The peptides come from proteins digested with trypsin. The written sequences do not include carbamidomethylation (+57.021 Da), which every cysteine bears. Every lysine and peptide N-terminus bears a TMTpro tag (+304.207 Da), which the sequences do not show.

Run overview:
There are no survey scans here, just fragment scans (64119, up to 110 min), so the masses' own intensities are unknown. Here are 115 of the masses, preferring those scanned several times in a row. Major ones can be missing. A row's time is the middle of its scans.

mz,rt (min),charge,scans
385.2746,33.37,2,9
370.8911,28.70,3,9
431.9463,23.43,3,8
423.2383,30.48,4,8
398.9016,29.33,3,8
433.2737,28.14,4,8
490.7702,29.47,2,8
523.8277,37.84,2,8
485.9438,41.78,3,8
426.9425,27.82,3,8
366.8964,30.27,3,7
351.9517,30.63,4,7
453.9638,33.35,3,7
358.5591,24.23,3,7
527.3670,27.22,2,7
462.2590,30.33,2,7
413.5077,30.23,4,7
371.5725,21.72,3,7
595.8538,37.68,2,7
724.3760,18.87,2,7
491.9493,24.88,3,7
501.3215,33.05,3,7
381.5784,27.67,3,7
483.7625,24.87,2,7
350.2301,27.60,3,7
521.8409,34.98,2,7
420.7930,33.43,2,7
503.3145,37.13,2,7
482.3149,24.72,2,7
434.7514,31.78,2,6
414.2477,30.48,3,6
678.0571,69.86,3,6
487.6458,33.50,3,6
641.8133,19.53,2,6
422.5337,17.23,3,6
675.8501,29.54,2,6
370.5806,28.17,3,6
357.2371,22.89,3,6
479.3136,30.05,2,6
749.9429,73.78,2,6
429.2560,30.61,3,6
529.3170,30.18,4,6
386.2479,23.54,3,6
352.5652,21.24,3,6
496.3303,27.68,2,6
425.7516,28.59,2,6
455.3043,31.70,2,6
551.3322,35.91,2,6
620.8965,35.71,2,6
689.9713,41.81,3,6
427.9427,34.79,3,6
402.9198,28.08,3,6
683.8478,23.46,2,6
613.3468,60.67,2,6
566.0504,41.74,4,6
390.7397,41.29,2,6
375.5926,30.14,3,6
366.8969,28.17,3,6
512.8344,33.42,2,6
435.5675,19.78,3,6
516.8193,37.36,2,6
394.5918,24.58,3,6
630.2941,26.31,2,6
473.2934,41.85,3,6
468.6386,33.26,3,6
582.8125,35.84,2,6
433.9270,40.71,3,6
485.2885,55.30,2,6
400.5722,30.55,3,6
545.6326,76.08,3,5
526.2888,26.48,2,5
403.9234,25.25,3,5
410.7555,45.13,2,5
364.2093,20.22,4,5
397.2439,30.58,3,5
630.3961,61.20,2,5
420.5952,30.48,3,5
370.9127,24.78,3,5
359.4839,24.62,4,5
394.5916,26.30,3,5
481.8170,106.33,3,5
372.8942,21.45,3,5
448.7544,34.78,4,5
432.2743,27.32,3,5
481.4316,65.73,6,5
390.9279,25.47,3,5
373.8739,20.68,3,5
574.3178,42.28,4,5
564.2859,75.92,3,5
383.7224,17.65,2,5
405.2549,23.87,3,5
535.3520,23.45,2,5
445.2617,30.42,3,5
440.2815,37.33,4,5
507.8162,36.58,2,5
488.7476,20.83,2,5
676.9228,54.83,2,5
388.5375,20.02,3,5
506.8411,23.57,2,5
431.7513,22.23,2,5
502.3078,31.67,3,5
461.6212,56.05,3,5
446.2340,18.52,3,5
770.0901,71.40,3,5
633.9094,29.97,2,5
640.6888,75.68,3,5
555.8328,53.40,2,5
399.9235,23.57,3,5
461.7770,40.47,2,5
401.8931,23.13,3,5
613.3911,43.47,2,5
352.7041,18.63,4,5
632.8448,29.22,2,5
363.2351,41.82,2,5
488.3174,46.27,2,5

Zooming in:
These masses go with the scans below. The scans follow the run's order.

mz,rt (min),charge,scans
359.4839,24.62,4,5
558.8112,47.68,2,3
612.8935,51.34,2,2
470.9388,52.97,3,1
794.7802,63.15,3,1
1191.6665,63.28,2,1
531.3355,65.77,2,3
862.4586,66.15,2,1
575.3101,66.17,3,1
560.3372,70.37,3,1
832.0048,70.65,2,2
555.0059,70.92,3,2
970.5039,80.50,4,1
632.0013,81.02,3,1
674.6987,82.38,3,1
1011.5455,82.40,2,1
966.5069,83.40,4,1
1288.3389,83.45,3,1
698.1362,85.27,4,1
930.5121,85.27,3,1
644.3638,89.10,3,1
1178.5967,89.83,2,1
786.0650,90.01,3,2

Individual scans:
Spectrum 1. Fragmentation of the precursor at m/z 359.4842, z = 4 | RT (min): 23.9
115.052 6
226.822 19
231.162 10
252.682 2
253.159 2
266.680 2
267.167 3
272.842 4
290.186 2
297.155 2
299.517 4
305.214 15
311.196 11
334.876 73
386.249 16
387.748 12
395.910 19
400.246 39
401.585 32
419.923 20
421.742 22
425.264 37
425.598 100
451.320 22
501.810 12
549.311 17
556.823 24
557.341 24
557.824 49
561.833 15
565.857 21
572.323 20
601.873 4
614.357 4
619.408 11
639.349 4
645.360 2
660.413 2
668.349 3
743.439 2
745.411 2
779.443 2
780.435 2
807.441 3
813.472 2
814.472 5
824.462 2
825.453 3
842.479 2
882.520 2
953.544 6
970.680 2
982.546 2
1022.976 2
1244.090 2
Ion assignments: y_1 +K (451.320), y_3 +PA (619.408), b_1 2+ +R (231.162), b_2 2+ +A (266.680), b_3 +Q (660.413), b_4 3+ +R (272.842), b_4-NH3 2+ (400.246), tag ion (305.214)
Proposed peptide: RAQRPAK (confidence 90%)

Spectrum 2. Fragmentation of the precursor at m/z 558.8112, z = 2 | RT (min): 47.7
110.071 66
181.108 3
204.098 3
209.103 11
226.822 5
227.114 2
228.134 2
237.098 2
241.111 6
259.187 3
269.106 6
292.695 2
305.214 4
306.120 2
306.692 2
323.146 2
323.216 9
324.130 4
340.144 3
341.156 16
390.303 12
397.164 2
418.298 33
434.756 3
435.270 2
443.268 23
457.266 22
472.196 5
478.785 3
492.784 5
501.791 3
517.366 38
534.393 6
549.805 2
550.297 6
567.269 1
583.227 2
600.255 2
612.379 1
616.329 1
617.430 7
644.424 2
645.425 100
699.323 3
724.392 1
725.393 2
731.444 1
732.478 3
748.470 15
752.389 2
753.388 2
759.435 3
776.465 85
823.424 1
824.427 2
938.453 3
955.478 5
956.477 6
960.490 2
Ion assignments: y_2 +AN (204.098), y_3 +H (341.156), y_4 +M (472.196), y_5 +Q (600.255), y_6 +V (699.323), b_1 +I (418.298), b_2 +V (517.366), b_3 +Q (645.425), b_4 +M (776.465), b_5 2+ +H (457.266), b_6 2+ +A (492.784), y_3-H2O (323.146), y_3-NH3 (324.130), y_5-NH3 (583.227), b_4-NH3 (759.435), a_1 (390.303), a_3 (617.430), a_4 (748.470), parent-H2O 2+ (549.805), parent-NH3 2+ (550.297), HA-CO internal (181.108), HA internal (209.103), VQ internal (228.134), MH-CO internal (241.111), MH internal (269.106), MHA internal (340.144), QMH internal (397.164), immonium H (110.071), tag ion (305.214)
Proposed peptide: IVQMHAN (confidence 99%)

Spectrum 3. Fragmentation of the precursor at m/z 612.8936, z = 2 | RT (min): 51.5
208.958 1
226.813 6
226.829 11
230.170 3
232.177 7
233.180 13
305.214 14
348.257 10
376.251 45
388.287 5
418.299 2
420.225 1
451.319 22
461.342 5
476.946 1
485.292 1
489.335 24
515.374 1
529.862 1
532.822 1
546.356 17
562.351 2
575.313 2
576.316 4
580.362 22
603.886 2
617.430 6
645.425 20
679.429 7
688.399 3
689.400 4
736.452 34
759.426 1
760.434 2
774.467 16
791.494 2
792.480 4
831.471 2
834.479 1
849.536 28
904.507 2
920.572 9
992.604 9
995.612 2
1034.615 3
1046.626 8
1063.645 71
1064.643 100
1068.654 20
Ion assignments: nothing assigned
Proposed peptide: no confident match

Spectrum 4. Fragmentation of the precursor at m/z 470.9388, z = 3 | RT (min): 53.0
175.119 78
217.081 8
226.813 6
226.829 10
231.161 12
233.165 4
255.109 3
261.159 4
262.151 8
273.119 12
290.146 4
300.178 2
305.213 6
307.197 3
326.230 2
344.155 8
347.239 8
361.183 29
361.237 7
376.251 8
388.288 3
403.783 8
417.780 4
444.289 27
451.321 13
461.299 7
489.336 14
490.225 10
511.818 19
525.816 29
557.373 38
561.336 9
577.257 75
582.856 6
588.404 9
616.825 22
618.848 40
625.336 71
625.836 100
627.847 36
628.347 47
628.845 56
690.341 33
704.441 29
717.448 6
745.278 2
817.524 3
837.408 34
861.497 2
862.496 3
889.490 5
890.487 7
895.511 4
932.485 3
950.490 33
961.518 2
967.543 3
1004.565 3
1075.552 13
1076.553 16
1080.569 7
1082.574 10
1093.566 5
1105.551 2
Ion assignments: y_1 +R (175.119), y_2 +D (290.146), y_3 +A (361.183), y_4 +E (490.225), y_5 +S (577.257), y_6 +I (690.341), y_7 +F (837.408), y_8 +L (950.490), b_1 2+ +R (231.161), b_3 2+ +LF (361.237), b_4 2+ +I (417.780), b_5 2+ +S (461.299), b_6 2+ +E (525.816), b_7 2+ +A (561.336), b_8 2+ +D (618.848), y_2-NH3 (273.119), y_3-NH3 (344.155), y_8-H2O (932.485), b_2-NH3 (557.373), b_3-NH3 (704.441), b_4-NH3 (817.524), SE internal (217.081), LF-CO internal (233.165), LF internal (261.159), tag ion (305.213)
Proposed peptide: RLFISEADR (confidence 99%)

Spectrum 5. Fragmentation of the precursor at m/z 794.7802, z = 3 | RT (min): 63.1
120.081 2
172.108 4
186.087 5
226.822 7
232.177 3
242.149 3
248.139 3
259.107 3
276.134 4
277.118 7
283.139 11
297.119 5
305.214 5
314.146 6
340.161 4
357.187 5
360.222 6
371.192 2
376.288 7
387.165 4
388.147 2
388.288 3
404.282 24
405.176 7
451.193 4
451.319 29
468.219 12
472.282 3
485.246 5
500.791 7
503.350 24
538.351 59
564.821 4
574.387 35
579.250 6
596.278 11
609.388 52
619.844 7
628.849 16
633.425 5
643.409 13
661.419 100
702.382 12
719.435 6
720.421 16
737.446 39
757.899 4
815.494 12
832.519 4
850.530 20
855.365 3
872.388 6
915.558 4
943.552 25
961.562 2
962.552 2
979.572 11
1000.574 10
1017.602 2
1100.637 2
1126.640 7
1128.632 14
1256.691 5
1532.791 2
Ion assignments: y_1 +K (451.319), y_2 +S (538.351), y_3 +A (609.388), y_4 +Q (737.446), y_5 +I (850.530), y_6 +E (979.572), y_7 +F (1126.640), b_1 +V (404.282), b_2 +V (503.350), b_3 +A (574.387), b_4 +S (661.419), b_6 +PG (815.494), b_7 +Q (943.552), b_8 +G (1000.574), b_9 +Q (1128.632), b_10 +Q (1256.691), b_12 +FE (1532.791), y_4-H2O (719.435), y_4-NH3 (720.421), y_4-H2O 2+ (360.222), y_5-H2O (832.519), y_6-H2O (961.562), y_6-NH3 (962.552), b_4-H2O (643.409), a_1 (376.288), a_4 (633.425), a_7 (915.558), a_9 (1100.637), GQ internal (186.087), IQ internal (242.149), QF-CO internal (248.139), FE-H2O internal (259.107), QF internal (276.134), FE internal (277.118), PGQ internal (283.139), QGQ internal (314.146), PGQG internal (340.161), EIQ internal (371.192), QFE-H2O internal (387.165), QFE internal (405.176), PGQGQ internal (468.219), PGQGQQ internal (596.278), immonium F (120.081), tag ion (305.214)
Proposed peptide: VVASPGQGQQFEIQASK (confidence 99%)

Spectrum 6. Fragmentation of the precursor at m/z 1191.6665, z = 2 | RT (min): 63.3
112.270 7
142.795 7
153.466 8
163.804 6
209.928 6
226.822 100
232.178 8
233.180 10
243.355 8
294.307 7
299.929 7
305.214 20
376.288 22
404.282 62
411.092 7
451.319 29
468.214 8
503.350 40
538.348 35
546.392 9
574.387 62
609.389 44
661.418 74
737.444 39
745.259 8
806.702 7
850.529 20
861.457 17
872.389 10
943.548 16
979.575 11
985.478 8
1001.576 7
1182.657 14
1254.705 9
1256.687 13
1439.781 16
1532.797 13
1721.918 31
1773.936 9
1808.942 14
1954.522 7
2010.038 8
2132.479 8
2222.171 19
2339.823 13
The same neutral mass as scan 5, at another charge and at about the same time. Recurring here: scan 5's b_10, b_12, y_1, y_2, y_3, y_4, y_5 and y_6.
Ion assignments: y_1 +K (451.319), y_2 +S (538.348), y_3 +A (609.389), y_4 +Q (737.444), y_5 +I (850.529), y_6 +E (979.575), y_8 +QF (1254.705), y_10 +GQ (1439.781), y_13 +PGQ (1721.918), y_13 2+ (861.457), y_14 +S (1808.942), b_1 +V (404.282), b_2 +V (503.350), b_3 +A (574.387), b_4 +S (661.418), b_7 +PGQ (943.548), b_10 +GQQ (1256.687), b_12 +FE (1532.797), b_14 +IQ (1773.936), a_1 (376.288), a_3 (546.392), parent-H2O 2+ (1182.657), tag ion (305.214)
Proposed peptide: VVASPGQGQQFEIQASK (confidence 99%)

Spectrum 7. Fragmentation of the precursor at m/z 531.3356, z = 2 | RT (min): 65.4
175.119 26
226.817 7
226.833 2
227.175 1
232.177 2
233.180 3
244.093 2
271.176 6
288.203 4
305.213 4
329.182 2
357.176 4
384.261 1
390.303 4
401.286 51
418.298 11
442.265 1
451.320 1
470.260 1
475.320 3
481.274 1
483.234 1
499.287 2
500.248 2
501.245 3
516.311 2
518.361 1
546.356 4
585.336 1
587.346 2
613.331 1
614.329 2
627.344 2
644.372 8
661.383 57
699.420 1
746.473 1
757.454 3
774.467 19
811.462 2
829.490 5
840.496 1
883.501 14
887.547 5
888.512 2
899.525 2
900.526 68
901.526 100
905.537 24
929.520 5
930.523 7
Ion assignments: y_1 +R (175.119), y_2 +L (288.203), y_3 +I (401.286), y_4 +D (516.311), y_5 +A (587.346), y_6 +G (644.372), b_1 +L (418.298), b_2 +G (475.320), b_3 +A (546.356), b_4 +D (661.383), b_5 +I (774.467), b_6 +L (887.547), y_2-NH3 (271.176), y_3-NH3 (384.261), y_4-NH3 (499.287), y_6-NH3 (627.344), a_1 (390.303), a_3 (518.361), a_5 (746.473), IL internal (227.175), GAD internal (244.093), GADI internal (357.176), tag ion (305.213)
Proposed peptide: LGADILR (confidence 75%) or LGADLLR (confidence 20%)
The sequence fits with Ile and with Leu.

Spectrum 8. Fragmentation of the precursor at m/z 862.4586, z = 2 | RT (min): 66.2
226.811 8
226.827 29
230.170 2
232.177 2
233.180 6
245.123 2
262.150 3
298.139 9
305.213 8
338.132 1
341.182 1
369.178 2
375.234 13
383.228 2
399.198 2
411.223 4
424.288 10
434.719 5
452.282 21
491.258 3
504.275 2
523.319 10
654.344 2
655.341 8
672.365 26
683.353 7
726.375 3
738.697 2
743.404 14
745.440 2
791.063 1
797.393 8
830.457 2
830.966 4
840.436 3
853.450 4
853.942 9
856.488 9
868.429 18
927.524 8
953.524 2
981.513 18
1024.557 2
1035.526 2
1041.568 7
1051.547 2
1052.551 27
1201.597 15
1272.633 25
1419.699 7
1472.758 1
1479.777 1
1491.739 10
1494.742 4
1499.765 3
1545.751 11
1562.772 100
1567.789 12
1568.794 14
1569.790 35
Ion assignments: y_2 +SR (262.150), y_3 +I (375.234), y_4 +E (504.275), y_6 +PA (672.365), y_7 +A (743.404), y_8 +L (856.488), y_9 +A (927.524), y_10 +N (1041.568), y_11 +C (1201.597), y_12 +A (1272.633), b_1 +F (452.282), b_2 +A (523.319), b_3 +C (683.353), b_4 +N (797.393), b_5 +A (868.429), b_6 +L (981.513), b_7 +A (1052.551), y_2-NH3 (245.123), y_6-NH3 (655.341), y_7-NH3 (726.375), b_7-NH3 (1035.526), a_1 (424.288), a_5 (840.436), a_6 (953.524), a_7 (1024.557), parent-H2O 2+ (853.450), parent-NH3 2+ (853.942), PAE internal (298.139), APAE internal (369.178), PAEI internal (411.223), tag ion (305.213)
Proposed peptide: FACNALAPAEISR (confidence 99%)

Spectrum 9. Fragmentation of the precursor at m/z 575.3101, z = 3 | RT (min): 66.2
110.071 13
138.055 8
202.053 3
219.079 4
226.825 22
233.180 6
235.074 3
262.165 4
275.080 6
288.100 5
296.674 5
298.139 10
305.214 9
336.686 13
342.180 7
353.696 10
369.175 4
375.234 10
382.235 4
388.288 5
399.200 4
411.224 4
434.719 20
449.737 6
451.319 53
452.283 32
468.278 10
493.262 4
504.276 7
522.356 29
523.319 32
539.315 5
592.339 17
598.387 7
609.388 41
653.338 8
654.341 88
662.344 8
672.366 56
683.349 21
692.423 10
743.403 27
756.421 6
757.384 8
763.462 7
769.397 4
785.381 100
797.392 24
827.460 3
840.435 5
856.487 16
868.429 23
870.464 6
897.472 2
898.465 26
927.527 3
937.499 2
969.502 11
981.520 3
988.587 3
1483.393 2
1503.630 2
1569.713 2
Same neutral mass as scan 8, at another charge and at about the same time. Recurring here: that scan's b_5, b_6, y_3, y_4, y_6, y_7, y_8 and y_9.
Ion assignments: y_3 +ISR (375.234), y_4 +E (504.276), y_6 +PA (672.366), y_6 2+ (336.686), y_7 +A (743.403), y_8 +L (856.487), y_9 +A (927.527), b_1 +F (452.283), b_2 +A (523.319), b_3 +C (683.349), b_4 +N (797.392), b_5 +A (868.429), b_6 +L (981.520), a_4 (769.397), a_5 (840.435), PAE internal (298.139), APAE internal (369.175), PAEI internal (411.224), tag ion (305.214)
Proposed peptide: FACNALAPAEISR (confidence 99%)

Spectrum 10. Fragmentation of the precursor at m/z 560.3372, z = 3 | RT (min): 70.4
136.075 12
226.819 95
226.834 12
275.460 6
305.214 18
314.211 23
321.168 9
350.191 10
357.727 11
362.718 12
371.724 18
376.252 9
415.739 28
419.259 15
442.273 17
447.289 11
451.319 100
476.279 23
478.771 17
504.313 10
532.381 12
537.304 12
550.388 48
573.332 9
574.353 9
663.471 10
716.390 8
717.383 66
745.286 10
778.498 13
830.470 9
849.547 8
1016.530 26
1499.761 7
Ion assignments: y_1 +K (451.319), y_2 +V (550.388), y_3 +L (663.471), y_4 +D (778.498), b_1 +N (419.259), b_2 +G (476.279), b_4 +P[Oxidation]Q (717.383), b_5 +L (830.470), b_7 +AD (1016.530), y_2-H2O (532.381), tag ion (305.214)
Proposed peptide: NGP[Oxidation]QLADLVK (confidence 55%)

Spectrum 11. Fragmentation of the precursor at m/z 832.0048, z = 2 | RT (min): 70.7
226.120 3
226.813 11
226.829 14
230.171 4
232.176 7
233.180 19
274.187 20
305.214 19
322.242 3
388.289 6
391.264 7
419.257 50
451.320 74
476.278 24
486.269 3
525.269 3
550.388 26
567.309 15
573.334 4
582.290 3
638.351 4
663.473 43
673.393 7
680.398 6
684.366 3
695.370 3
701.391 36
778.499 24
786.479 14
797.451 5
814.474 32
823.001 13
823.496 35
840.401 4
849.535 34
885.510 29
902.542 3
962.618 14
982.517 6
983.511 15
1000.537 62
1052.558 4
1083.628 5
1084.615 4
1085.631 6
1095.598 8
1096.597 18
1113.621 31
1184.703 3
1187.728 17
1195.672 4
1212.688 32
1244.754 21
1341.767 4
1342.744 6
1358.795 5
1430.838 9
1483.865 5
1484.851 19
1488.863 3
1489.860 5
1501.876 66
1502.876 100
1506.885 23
Ion assignments: y_1 +K (451.320), y_2 +V (550.388), y_3 +L (663.473), y_4 +D (778.499), y_5 +A (849.535), y_6 +L (962.618), y_8 +PQ (1187.728), y_9 +G (1244.754), b_1 +N (419.257), b_2 +G (476.278), b_3 +P (573.334), b_4 +Q (701.391), b_5 +L (814.474), b_6 +A (885.510), b_7 +D (1000.537), b_8 +L (1113.621), b_9 +V (1212.688), b_4-NH3 (684.366), b_5-NH3 (797.451), b_7-NH3 (983.511), b_8-NH3 (1096.597), b_9-NH3 (1195.672), a_1 (391.264), a_4 (673.393), a_5 (786.479), a_8 (1085.631), parent-H2O 2+ (823.001), parent-NH3 2+ (823.496), PQ internal (226.120), PQLAD internal (525.269), PQLADL internal (638.351), tag ion (305.214)
Proposed peptide: NGPQLADLVK (confidence 99%)

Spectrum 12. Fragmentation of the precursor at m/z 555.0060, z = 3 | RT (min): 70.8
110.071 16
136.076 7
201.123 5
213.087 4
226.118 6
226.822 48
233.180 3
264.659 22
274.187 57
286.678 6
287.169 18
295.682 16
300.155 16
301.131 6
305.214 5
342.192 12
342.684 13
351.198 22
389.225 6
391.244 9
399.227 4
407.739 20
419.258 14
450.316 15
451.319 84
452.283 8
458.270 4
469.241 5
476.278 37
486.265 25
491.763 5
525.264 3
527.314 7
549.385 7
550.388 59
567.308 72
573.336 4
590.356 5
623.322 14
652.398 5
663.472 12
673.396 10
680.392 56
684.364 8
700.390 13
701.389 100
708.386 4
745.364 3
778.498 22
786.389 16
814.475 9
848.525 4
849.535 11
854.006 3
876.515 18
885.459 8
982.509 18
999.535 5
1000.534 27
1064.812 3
Same neutral mass as scan 11, at another charge and at about the same time. The peaks in common include scan 11's b_4, b_5, b_7, y_1, y_2, y_3, y_4 and y_5.
Ion assignments: y_1 +K (451.319), y_2 +V (550.388), y_3 +L (663.472), y_4 +D (778.498), y_5 +A (849.535), b_1 +N (419.258), b_2 +G (476.278), b_3 +P (573.336), b_4 +Q (701.389), b_5 +L (814.475), b_7 +AD (1000.534), b_2-H2O (458.270), b_4-NH3 (684.364), a_4 (673.396), LAD internal (300.155), PQLAD internal (525.264), tag ion (305.214)
Proposed peptide: NGPQLADLVK (confidence 99%)
Looks chimeric with: FDIPVYHPDVR, charge 3, m/z 554.64; its peaks: y_2 (274.187), y_4 (486.265), b_2 (567.308), y_5 (623.322), b_3 (680.392), y_6 (786.389), b_5 (876.515), y_7 (885.459), y_8 (982.509)

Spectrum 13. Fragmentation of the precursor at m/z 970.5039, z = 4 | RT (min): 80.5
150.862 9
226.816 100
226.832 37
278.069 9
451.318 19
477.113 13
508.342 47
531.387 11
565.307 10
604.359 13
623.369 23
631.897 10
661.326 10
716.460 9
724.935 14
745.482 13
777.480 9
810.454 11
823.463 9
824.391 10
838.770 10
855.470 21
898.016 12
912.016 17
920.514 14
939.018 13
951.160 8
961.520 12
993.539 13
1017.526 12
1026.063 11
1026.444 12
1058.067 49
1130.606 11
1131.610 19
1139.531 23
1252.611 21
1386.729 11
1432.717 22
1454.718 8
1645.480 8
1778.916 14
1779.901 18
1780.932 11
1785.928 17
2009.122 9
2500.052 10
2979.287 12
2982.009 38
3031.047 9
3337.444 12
Ion assignments: y_6 (661.326), y_7 +Y (824.391), y_9 +SD (1026.444), y_10 +I (1139.531), y_11 +I (1252.611), b_2 +IL (531.387), b_6 2+ (631.897), b_8 2+ +GE (724.935), b_10 2+ +M[Oxidation]N (855.470), b_11 2+ +I (912.016), b_12 2+ +Y (993.539), b_13 2+ +E (1058.067)
Proposed peptide: ILPSKDGEM[Oxidation]NIYEPTNSIIISDYGSNIDR (confidence 90%)

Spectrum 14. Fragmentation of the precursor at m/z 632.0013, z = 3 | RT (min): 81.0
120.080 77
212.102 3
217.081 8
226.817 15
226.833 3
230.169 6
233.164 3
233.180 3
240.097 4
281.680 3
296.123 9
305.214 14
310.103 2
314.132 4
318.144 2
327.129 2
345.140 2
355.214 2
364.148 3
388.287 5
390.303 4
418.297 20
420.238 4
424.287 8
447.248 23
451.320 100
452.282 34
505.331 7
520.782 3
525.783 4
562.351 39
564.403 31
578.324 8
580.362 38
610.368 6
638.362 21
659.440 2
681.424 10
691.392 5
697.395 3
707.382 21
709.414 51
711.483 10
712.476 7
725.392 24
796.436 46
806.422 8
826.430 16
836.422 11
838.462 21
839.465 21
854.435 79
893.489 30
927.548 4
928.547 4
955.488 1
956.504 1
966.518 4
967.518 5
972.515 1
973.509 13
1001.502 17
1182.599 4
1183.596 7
Ion assignments: y_1 +K (451.320), y_2 +E (580.362), y_4 +SE (796.436), y_5 +P (893.489), y_5 2+ (447.248), y_6 2+ +F (520.782), b_1 +F (452.282), b_2 +W (638.362), b_3 +S (725.392), b_4 +E (854.435), b_5 +F (1001.502), y_2-H2O (562.351), y_2-H2O 2+ (281.680), y_3-H2O (691.392), b_3-H2O (707.382), b_4-H2O (836.422), a_1 (424.287), a_2 (610.368), a_3 (697.395), a_5 (973.509), SE internal (217.081), PSE-H2O internal (296.123), PSE internal (314.132), SEF internal (364.148), immonium F (120.080), tag ion (305.214)
Proposed peptide: FWSEFPSEEK (confidence 99%)

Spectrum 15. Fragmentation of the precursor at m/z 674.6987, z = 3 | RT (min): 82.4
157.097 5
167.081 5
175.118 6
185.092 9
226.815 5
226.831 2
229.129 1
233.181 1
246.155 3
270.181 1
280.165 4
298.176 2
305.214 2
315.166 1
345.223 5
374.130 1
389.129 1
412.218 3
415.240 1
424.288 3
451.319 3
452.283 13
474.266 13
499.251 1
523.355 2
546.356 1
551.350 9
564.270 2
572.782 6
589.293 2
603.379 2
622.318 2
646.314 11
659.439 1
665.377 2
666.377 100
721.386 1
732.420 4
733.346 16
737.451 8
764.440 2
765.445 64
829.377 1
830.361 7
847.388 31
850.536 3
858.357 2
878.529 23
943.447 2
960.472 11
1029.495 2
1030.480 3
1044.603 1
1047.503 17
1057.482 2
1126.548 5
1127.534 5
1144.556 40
Ion assignments: y_1 +R (175.118), y_2 +A (246.155), y_3 +V (345.223), y_4 +E (474.266), y_5 +D (589.293), y_6 +G (646.314), y_7 +S (733.346), y_8 +N (847.388), y_9 +I (960.472), y_10 +S (1047.503), y_11 +P (1144.556), y_11 2+ (572.782), b_1 +F (452.283), b_2 +V (551.350), b_3 +D (666.377), b_4 +V (765.445), b_5 +L (878.529), y_2-NH3 (229.129), y_8-H2O (829.377), y_8-NH3 (830.361), y_9-NH3 (943.447), y_10-H2O (1029.495), y_10-NH3 (1030.480), y_11-H2O (1126.548), y_11-NH3 (1127.534), y_11-NH3 2+ (564.270), b_7-H2O (1044.603), a_1 (424.288), a_2 (523.355), a_4 (737.451), a_5 (850.536), PS-CO internal (157.097), PS-H2O internal (167.081), PS internal (185.092), LPS-H2O internal (280.165), LPS internal (298.176), SIN internal (315.166), NSGD internal (374.130), SGDE internal (389.129), PSIN internal (412.218), PSINS internal (499.251), tag ion (305.214)
Proposed peptide: FVDVLPSINSGDEVAR (confidence 99%)

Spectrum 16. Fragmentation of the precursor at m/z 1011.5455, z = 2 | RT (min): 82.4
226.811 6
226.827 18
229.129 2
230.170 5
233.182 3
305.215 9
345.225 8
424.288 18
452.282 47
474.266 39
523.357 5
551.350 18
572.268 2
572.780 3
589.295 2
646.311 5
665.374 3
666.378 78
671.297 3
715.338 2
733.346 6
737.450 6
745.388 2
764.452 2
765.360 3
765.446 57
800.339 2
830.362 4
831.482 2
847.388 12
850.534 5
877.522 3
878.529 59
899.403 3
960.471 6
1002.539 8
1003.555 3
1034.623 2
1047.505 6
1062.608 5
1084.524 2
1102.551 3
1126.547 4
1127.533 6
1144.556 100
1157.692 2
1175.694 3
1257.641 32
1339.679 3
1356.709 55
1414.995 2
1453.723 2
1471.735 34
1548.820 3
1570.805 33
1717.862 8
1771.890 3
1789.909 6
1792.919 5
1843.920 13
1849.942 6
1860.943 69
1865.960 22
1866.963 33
Same neutral mass as scan 15, in a different charge state and at about the same time. The peaks in common include scan 15's y_5, y_6, y_7, y_8, y_9, y_10, y_11 and y_11 2+.
Ion assignments: y_3 +VAR (345.225), y_4 +E (474.266), y_5 +D (589.295), y_6 +G (646.311), y_7 +S (733.346), y_8 +N (847.388), y_9 +I (960.471), y_10 +S (1047.505), y_11 +P (1144.556), y_11 2+ (572.780), y_12 +L (1257.641), y_13 +V (1356.709), y_14 +D (1471.735), y_15 +V (1570.805), b_1 +F (452.282), b_2 +V (551.350), b_3 +D (666.378), b_4 +V (765.446), b_5 +L (878.529), b_7 +PS (1062.608), b_8 +I (1175.694), b_12 (1548.820), y_2-NH3 (229.129), y_5-NH3 (572.268), y_7-H2O (715.338), y_8-NH3 (830.362), y_11-H2O (1126.547), y_11-NH3 (1127.533), y_13-NH3 (1339.679), y_14-H2O (1453.723), b_8-H2O (1157.692), a_1 (424.288), a_2 (523.357), a_4 (737.450), a_5 (850.534), a_7 (1034.623), parent-H2O 2+ (1002.539), tag ion (305.215)
Proposed peptide: FVDVLPSINSGDEVAR (confidence 99%)

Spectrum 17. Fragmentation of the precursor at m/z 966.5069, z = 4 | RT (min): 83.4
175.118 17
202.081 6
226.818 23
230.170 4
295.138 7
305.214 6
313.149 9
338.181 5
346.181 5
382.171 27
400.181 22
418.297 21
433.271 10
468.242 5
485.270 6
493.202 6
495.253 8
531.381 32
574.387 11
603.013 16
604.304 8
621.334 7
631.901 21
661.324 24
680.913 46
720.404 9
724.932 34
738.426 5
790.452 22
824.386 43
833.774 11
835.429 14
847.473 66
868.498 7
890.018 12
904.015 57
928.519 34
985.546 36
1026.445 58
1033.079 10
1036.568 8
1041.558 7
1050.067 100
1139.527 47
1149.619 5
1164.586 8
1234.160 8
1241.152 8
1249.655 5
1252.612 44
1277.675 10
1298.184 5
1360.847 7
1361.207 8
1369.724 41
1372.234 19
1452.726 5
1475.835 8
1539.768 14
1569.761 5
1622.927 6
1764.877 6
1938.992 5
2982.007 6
Compared with scan 13, this peptide measures about 15.99 Da lighter. The peaks in common include scan 13's b_2, b_6 2+, b_8 2+, y_6, y_7, y_9, y_10 and y_11. Moved by the same mass, divided by the ion's charge: that scan's b_10 2+ to 847.473, b_11 2+ to 904.015, b_12 2+ to 985.546, b_13 2+ to 1050.067.
Ion assignments: y_1 +R (175.118), y_5 (604.304), y_6 +G (661.324), y_7 +Y (824.386), y_9 +SD (1026.445), y_10 +I (1139.527), y_11 +I (1252.612), y_13 +SI (1452.726), y_16 +PTN (1764.877), b_1 +I (418.297), b_2 +L (531.381), b_5 2+ +PSK (574.387), b_6 2+ +D (631.901), b_8 2+ +GE (724.932), b_9 2+ +M (790.452), b_10 2+ +N (847.473), b_11 2+ +I (904.015), b_12 2+ +Y (985.546), b_13 2+ +E (1050.067), b_17 2+ (1249.655), b_13-NH3 2+ (1041.558), b_17-NH3 2+ (1241.152), NS internal (202.081), PTN-H2O internal (295.138), PTN internal (313.149), PTNS internal (400.181), tag ion (305.214)
Proposed peptide: ILPSKDGEMNIYEPTNSIIISDYGSNIDR (confidence 99%)
Looks chimeric with: QGMVDESLLFDKPATSLIGNR, charge 3, m/z 967.20; its peaks: y_3 (346.181), b_3 (621.334), b_4 (720.404), b_5 (835.429), y_9 (928.519), b_8 (1164.586), b_9 (1277.675), b_11 (1539.768)

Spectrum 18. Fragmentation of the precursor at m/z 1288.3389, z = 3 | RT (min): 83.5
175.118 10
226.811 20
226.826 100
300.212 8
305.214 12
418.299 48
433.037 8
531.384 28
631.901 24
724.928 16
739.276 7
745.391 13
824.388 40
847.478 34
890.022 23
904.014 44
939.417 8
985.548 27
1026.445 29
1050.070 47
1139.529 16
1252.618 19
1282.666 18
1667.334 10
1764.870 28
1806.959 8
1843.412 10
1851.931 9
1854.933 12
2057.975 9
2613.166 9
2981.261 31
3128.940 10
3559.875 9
The same neutral mass as scan 17, in a different charge state and at about the same time. Recurring here: that scan's b_12 2+, b_13 2+, y_1, y_7, y_9, y_10, y_11 and y_16.
Ion assignments: y_1 +R (175.118), y_7 (824.388), y_8 +D (939.417), y_9 +S (1026.445), y_10 +I (1139.529), y_11 +I (1252.618), y_16 (1764.870), b_1 +I (418.299), b_2 +L (531.384), b_6 2+ (631.901), b_8 2+ +GE (724.928), b_10 2+ +MN (847.478), b_11 2+ +I (904.014), b_12 2+ +Y (985.548), b_13 2+ +E (1050.070), parent-NH3 3+ (1282.666), tag ion (305.214)
Proposed peptide: ILPSKDGEMNIYEPTNSIIISDYGSNIDR (confidence 99%)

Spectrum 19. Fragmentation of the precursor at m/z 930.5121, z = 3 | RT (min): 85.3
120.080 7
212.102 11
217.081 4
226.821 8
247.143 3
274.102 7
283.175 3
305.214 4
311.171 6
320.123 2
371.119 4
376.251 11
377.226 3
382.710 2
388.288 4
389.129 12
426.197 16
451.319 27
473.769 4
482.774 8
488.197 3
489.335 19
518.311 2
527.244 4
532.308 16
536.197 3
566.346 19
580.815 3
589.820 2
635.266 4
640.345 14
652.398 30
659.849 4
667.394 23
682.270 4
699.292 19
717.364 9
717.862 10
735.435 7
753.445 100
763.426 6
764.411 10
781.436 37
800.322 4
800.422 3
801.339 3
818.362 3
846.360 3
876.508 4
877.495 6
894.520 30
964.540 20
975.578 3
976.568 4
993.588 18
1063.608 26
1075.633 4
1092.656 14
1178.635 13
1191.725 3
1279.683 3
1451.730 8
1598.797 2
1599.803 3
Ion assignments: y_1 +K (451.319), y_2 +D (566.346), y_3 +T (667.394), y_4 +N (781.436), y_5 +I (894.520), y_6 +V (993.588), y_7 +V (1092.656), y_8 +V (1191.725), b_1 +A (376.251), b_2 +I (489.335), b_3 +Y (652.398), b_4 +T (753.445), b_6 +PN (964.540), b_7 +V (1063.608), b_8 +D (1178.635), b_9 +T (1279.683), b_11 +GD (1451.730), b_12 +F (1598.797), y_4-H2O (763.426), y_4-NH3 (764.411), y_4-NH3 2+ (382.710), y_5-H2O (876.508), y_5-NH3 (877.495), y_6-H2O (975.578), y_6-NH3 (976.568), y_7-NH3 (1075.633), b_4-H2O (735.435), PN internal (212.102), DT internal (217.081), FV internal (247.143), DTG internal (274.102), PNV internal (311.171), GDF internal (320.123), DTGD internal (389.129), PNVD internal (426.197), PNVDT internal (527.244), immonium F (120.080), tag ion (305.214), b_12 13C (1599.803)
Proposed peptide: AIYTPNVDTGDFVVVINTDK (confidence 99%)

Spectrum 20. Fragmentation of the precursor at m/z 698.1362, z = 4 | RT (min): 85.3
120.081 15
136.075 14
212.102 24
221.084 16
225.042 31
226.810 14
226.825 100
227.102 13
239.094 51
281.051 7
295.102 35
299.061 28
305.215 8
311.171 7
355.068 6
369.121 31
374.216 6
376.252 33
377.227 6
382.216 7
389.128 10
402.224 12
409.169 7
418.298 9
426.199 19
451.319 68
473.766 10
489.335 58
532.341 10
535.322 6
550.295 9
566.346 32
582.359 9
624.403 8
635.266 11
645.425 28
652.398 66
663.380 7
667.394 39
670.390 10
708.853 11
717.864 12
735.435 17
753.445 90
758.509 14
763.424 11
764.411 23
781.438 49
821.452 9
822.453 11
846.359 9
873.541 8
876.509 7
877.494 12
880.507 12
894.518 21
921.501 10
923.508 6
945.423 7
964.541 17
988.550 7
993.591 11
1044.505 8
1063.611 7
The same neutral mass as scan 19, at another charge and at about the same time. The peaks in common include scan 19's b_6, b_7, y_1, y_2, y_3, y_4, y_5 and y_6.
Ion assignments: y_1 +K (451.319), y_2 +D (566.346), y_3 +T (667.394), y_4 +N (781.438), y_5 +I (894.518), y_6 +V (993.591), b_1 +A (376.252), b_2 +I (489.335), b_3 +Y (652.398), b_4 +T (753.445), b_6 +PN (964.541), b_7 +V (1063.611), y_4-H2O (763.424), y_4-NH3 (764.411), y_4-H2O 2+ (382.216), y_5-H2O (876.509), y_5-NH3 (877.494), b_4-H2O (735.435), a_3 (624.403), PN internal (212.102), PNV internal (311.171), DTGD internal (389.128), PNVD internal (426.199), immonium F (120.081), immonium Y (136.075), tag ion (305.215)
Proposed peptide: AIYTPNVDTGDFVVVINTDK (confidence 99%)

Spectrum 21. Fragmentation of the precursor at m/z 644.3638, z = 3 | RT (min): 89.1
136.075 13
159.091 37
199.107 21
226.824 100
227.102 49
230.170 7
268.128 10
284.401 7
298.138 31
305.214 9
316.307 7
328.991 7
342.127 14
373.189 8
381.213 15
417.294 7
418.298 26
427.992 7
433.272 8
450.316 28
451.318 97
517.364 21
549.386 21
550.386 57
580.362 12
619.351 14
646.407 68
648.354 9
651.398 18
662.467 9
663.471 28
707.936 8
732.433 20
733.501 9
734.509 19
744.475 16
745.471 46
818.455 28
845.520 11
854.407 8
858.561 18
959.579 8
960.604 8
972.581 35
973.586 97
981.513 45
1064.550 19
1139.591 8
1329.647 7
Ion assignments: y_1 +K (451.318), y_2 +E (580.362), y_3 +A (651.398), b_1 +I (418.298), b_3 +DD (648.354), b_5 +LG (818.455), b_6 +Y (981.513), immonium Y (136.075), immonium W (159.091), tag ion (305.214)
Proposed peptide: IDDLGYWLAEK (confidence 99%)
Looks chimeric with: IVEVLDPEALVK, charge 3, m/z 645.07; its peaks: b_2 (517.364), y_2 (550.386), b_3 (646.407), y_3 (663.471), y_4 (734.509), b_4 (745.471), b_5 (858.561), y_6 (960.604), b_6 (973.586)

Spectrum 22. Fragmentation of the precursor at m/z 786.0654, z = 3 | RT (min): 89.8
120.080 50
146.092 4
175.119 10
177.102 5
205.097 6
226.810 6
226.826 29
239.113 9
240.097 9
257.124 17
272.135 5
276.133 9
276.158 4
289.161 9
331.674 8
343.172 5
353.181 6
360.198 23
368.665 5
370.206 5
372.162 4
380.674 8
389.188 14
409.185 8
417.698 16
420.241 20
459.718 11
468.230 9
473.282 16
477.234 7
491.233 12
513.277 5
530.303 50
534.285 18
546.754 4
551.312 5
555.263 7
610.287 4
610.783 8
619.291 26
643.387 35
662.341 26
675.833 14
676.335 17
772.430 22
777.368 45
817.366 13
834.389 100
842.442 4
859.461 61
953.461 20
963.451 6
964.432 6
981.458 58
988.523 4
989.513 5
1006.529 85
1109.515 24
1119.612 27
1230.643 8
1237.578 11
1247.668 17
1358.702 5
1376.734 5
Ion assignments: y_1 +R (175.119), y_2 +N (289.161), y_3 +A (360.198), y_4 +I (473.282), y_5 +G (530.303), y_6 +L (643.387), y_7 +E (772.430), y_8 +S (859.461), y_9 +F (1006.529), y_10 +L (1119.612), y_11 +Q (1247.668), b_1 +D (420.241), b_2 +N (534.285), b_3 +Q (662.341), b_4 +D (777.368), b_5 +G (834.389), b_6 +F (981.458), b_7 +Q (1109.515), b_8 +Q (1237.578), y_2-NH3 (272.135), y_3-NH3 (343.172), y_5-NH3 (513.277), y_8-NH3 (842.442), y_9-H2O (988.523), y_11-NH3 (1230.643), y_12-NH3 (1358.702), b_5-NH3 (817.366), b_6-H2O (963.451), b_6-NH3 (964.432), a_6 (953.461), GF-CO internal (177.102), GF internal (205.097), QQ internal (257.124), FQ internal (276.133), QQL internal (370.206), LFSE internal (477.234), immonium F (120.080)
Proposed peptide: DNQDGFQQLFSELGIANR (confidence 99%)

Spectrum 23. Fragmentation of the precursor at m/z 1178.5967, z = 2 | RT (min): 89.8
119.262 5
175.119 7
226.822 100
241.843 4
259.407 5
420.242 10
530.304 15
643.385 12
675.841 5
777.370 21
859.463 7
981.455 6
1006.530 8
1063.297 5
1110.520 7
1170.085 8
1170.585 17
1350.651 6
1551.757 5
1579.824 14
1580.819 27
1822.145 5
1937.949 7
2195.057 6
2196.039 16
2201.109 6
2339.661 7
The same neutral mass as scan 22, in a different charge state and at about the same time. Recurring here: that scan's b_1, b_4, b_6, y_1, y_5, y_6, y_8 and y_9.
Ion assignments: y_1 +R (175.119), y_5 (530.304), y_6 +L (643.385), y_8 +SE (859.463), y_9 +F (1006.530), y_14 (1579.824), b_1 +D (420.242), b_4 +NQD (777.370), b_6 +GF (981.455), b_9 +QQL (1350.651), parent-NH3 2+ (1170.085), parent-NH3 2+ 13C (1170.585)
Proposed peptide: DNQDGFQQLFSELGIANR (confidence 90%)

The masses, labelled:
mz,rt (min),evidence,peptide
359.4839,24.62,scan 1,RAQRPAK
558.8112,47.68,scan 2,IVQMHAN
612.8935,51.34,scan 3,unlabelled
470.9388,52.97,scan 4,RLFISEADR
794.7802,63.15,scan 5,VVASPGQGQQFEIQASK
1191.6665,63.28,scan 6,VVASPGQGQQFEIQASK
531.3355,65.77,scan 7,LGADILR (I or L uncertain)
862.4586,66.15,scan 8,FACNALAPAEISR
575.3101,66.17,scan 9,FACNALAPAEISR
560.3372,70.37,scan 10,NGP[Oxidation]QLADLVK (uncertain)
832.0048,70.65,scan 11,NGPQLADLVK
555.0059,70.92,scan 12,NGPQLADLVK
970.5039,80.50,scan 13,ILPSKDGEM[Oxidation]NIYEPTNSIIISDYGSNIDR
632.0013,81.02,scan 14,FWSEFPSEEK
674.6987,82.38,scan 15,FVDVLPSINSGDEVAR
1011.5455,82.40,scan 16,FVDVLPSINSGDEVAR
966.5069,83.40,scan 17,ILPSKDGEMNIYEPTNSIIISDYGSNIDR
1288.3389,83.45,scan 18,ILPSKDGEMNIYEPTNSIIISDYGSNIDR
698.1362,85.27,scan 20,AIYTPNVDTGDFVVVINTDK
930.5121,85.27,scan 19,AIYTPNVDTGDFVVVINTDK
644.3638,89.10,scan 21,IDDLGYWLAEK
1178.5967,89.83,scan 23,DNQDGFQQLFSELGIANR
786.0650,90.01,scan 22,DNQDGFQQLFSELGIANR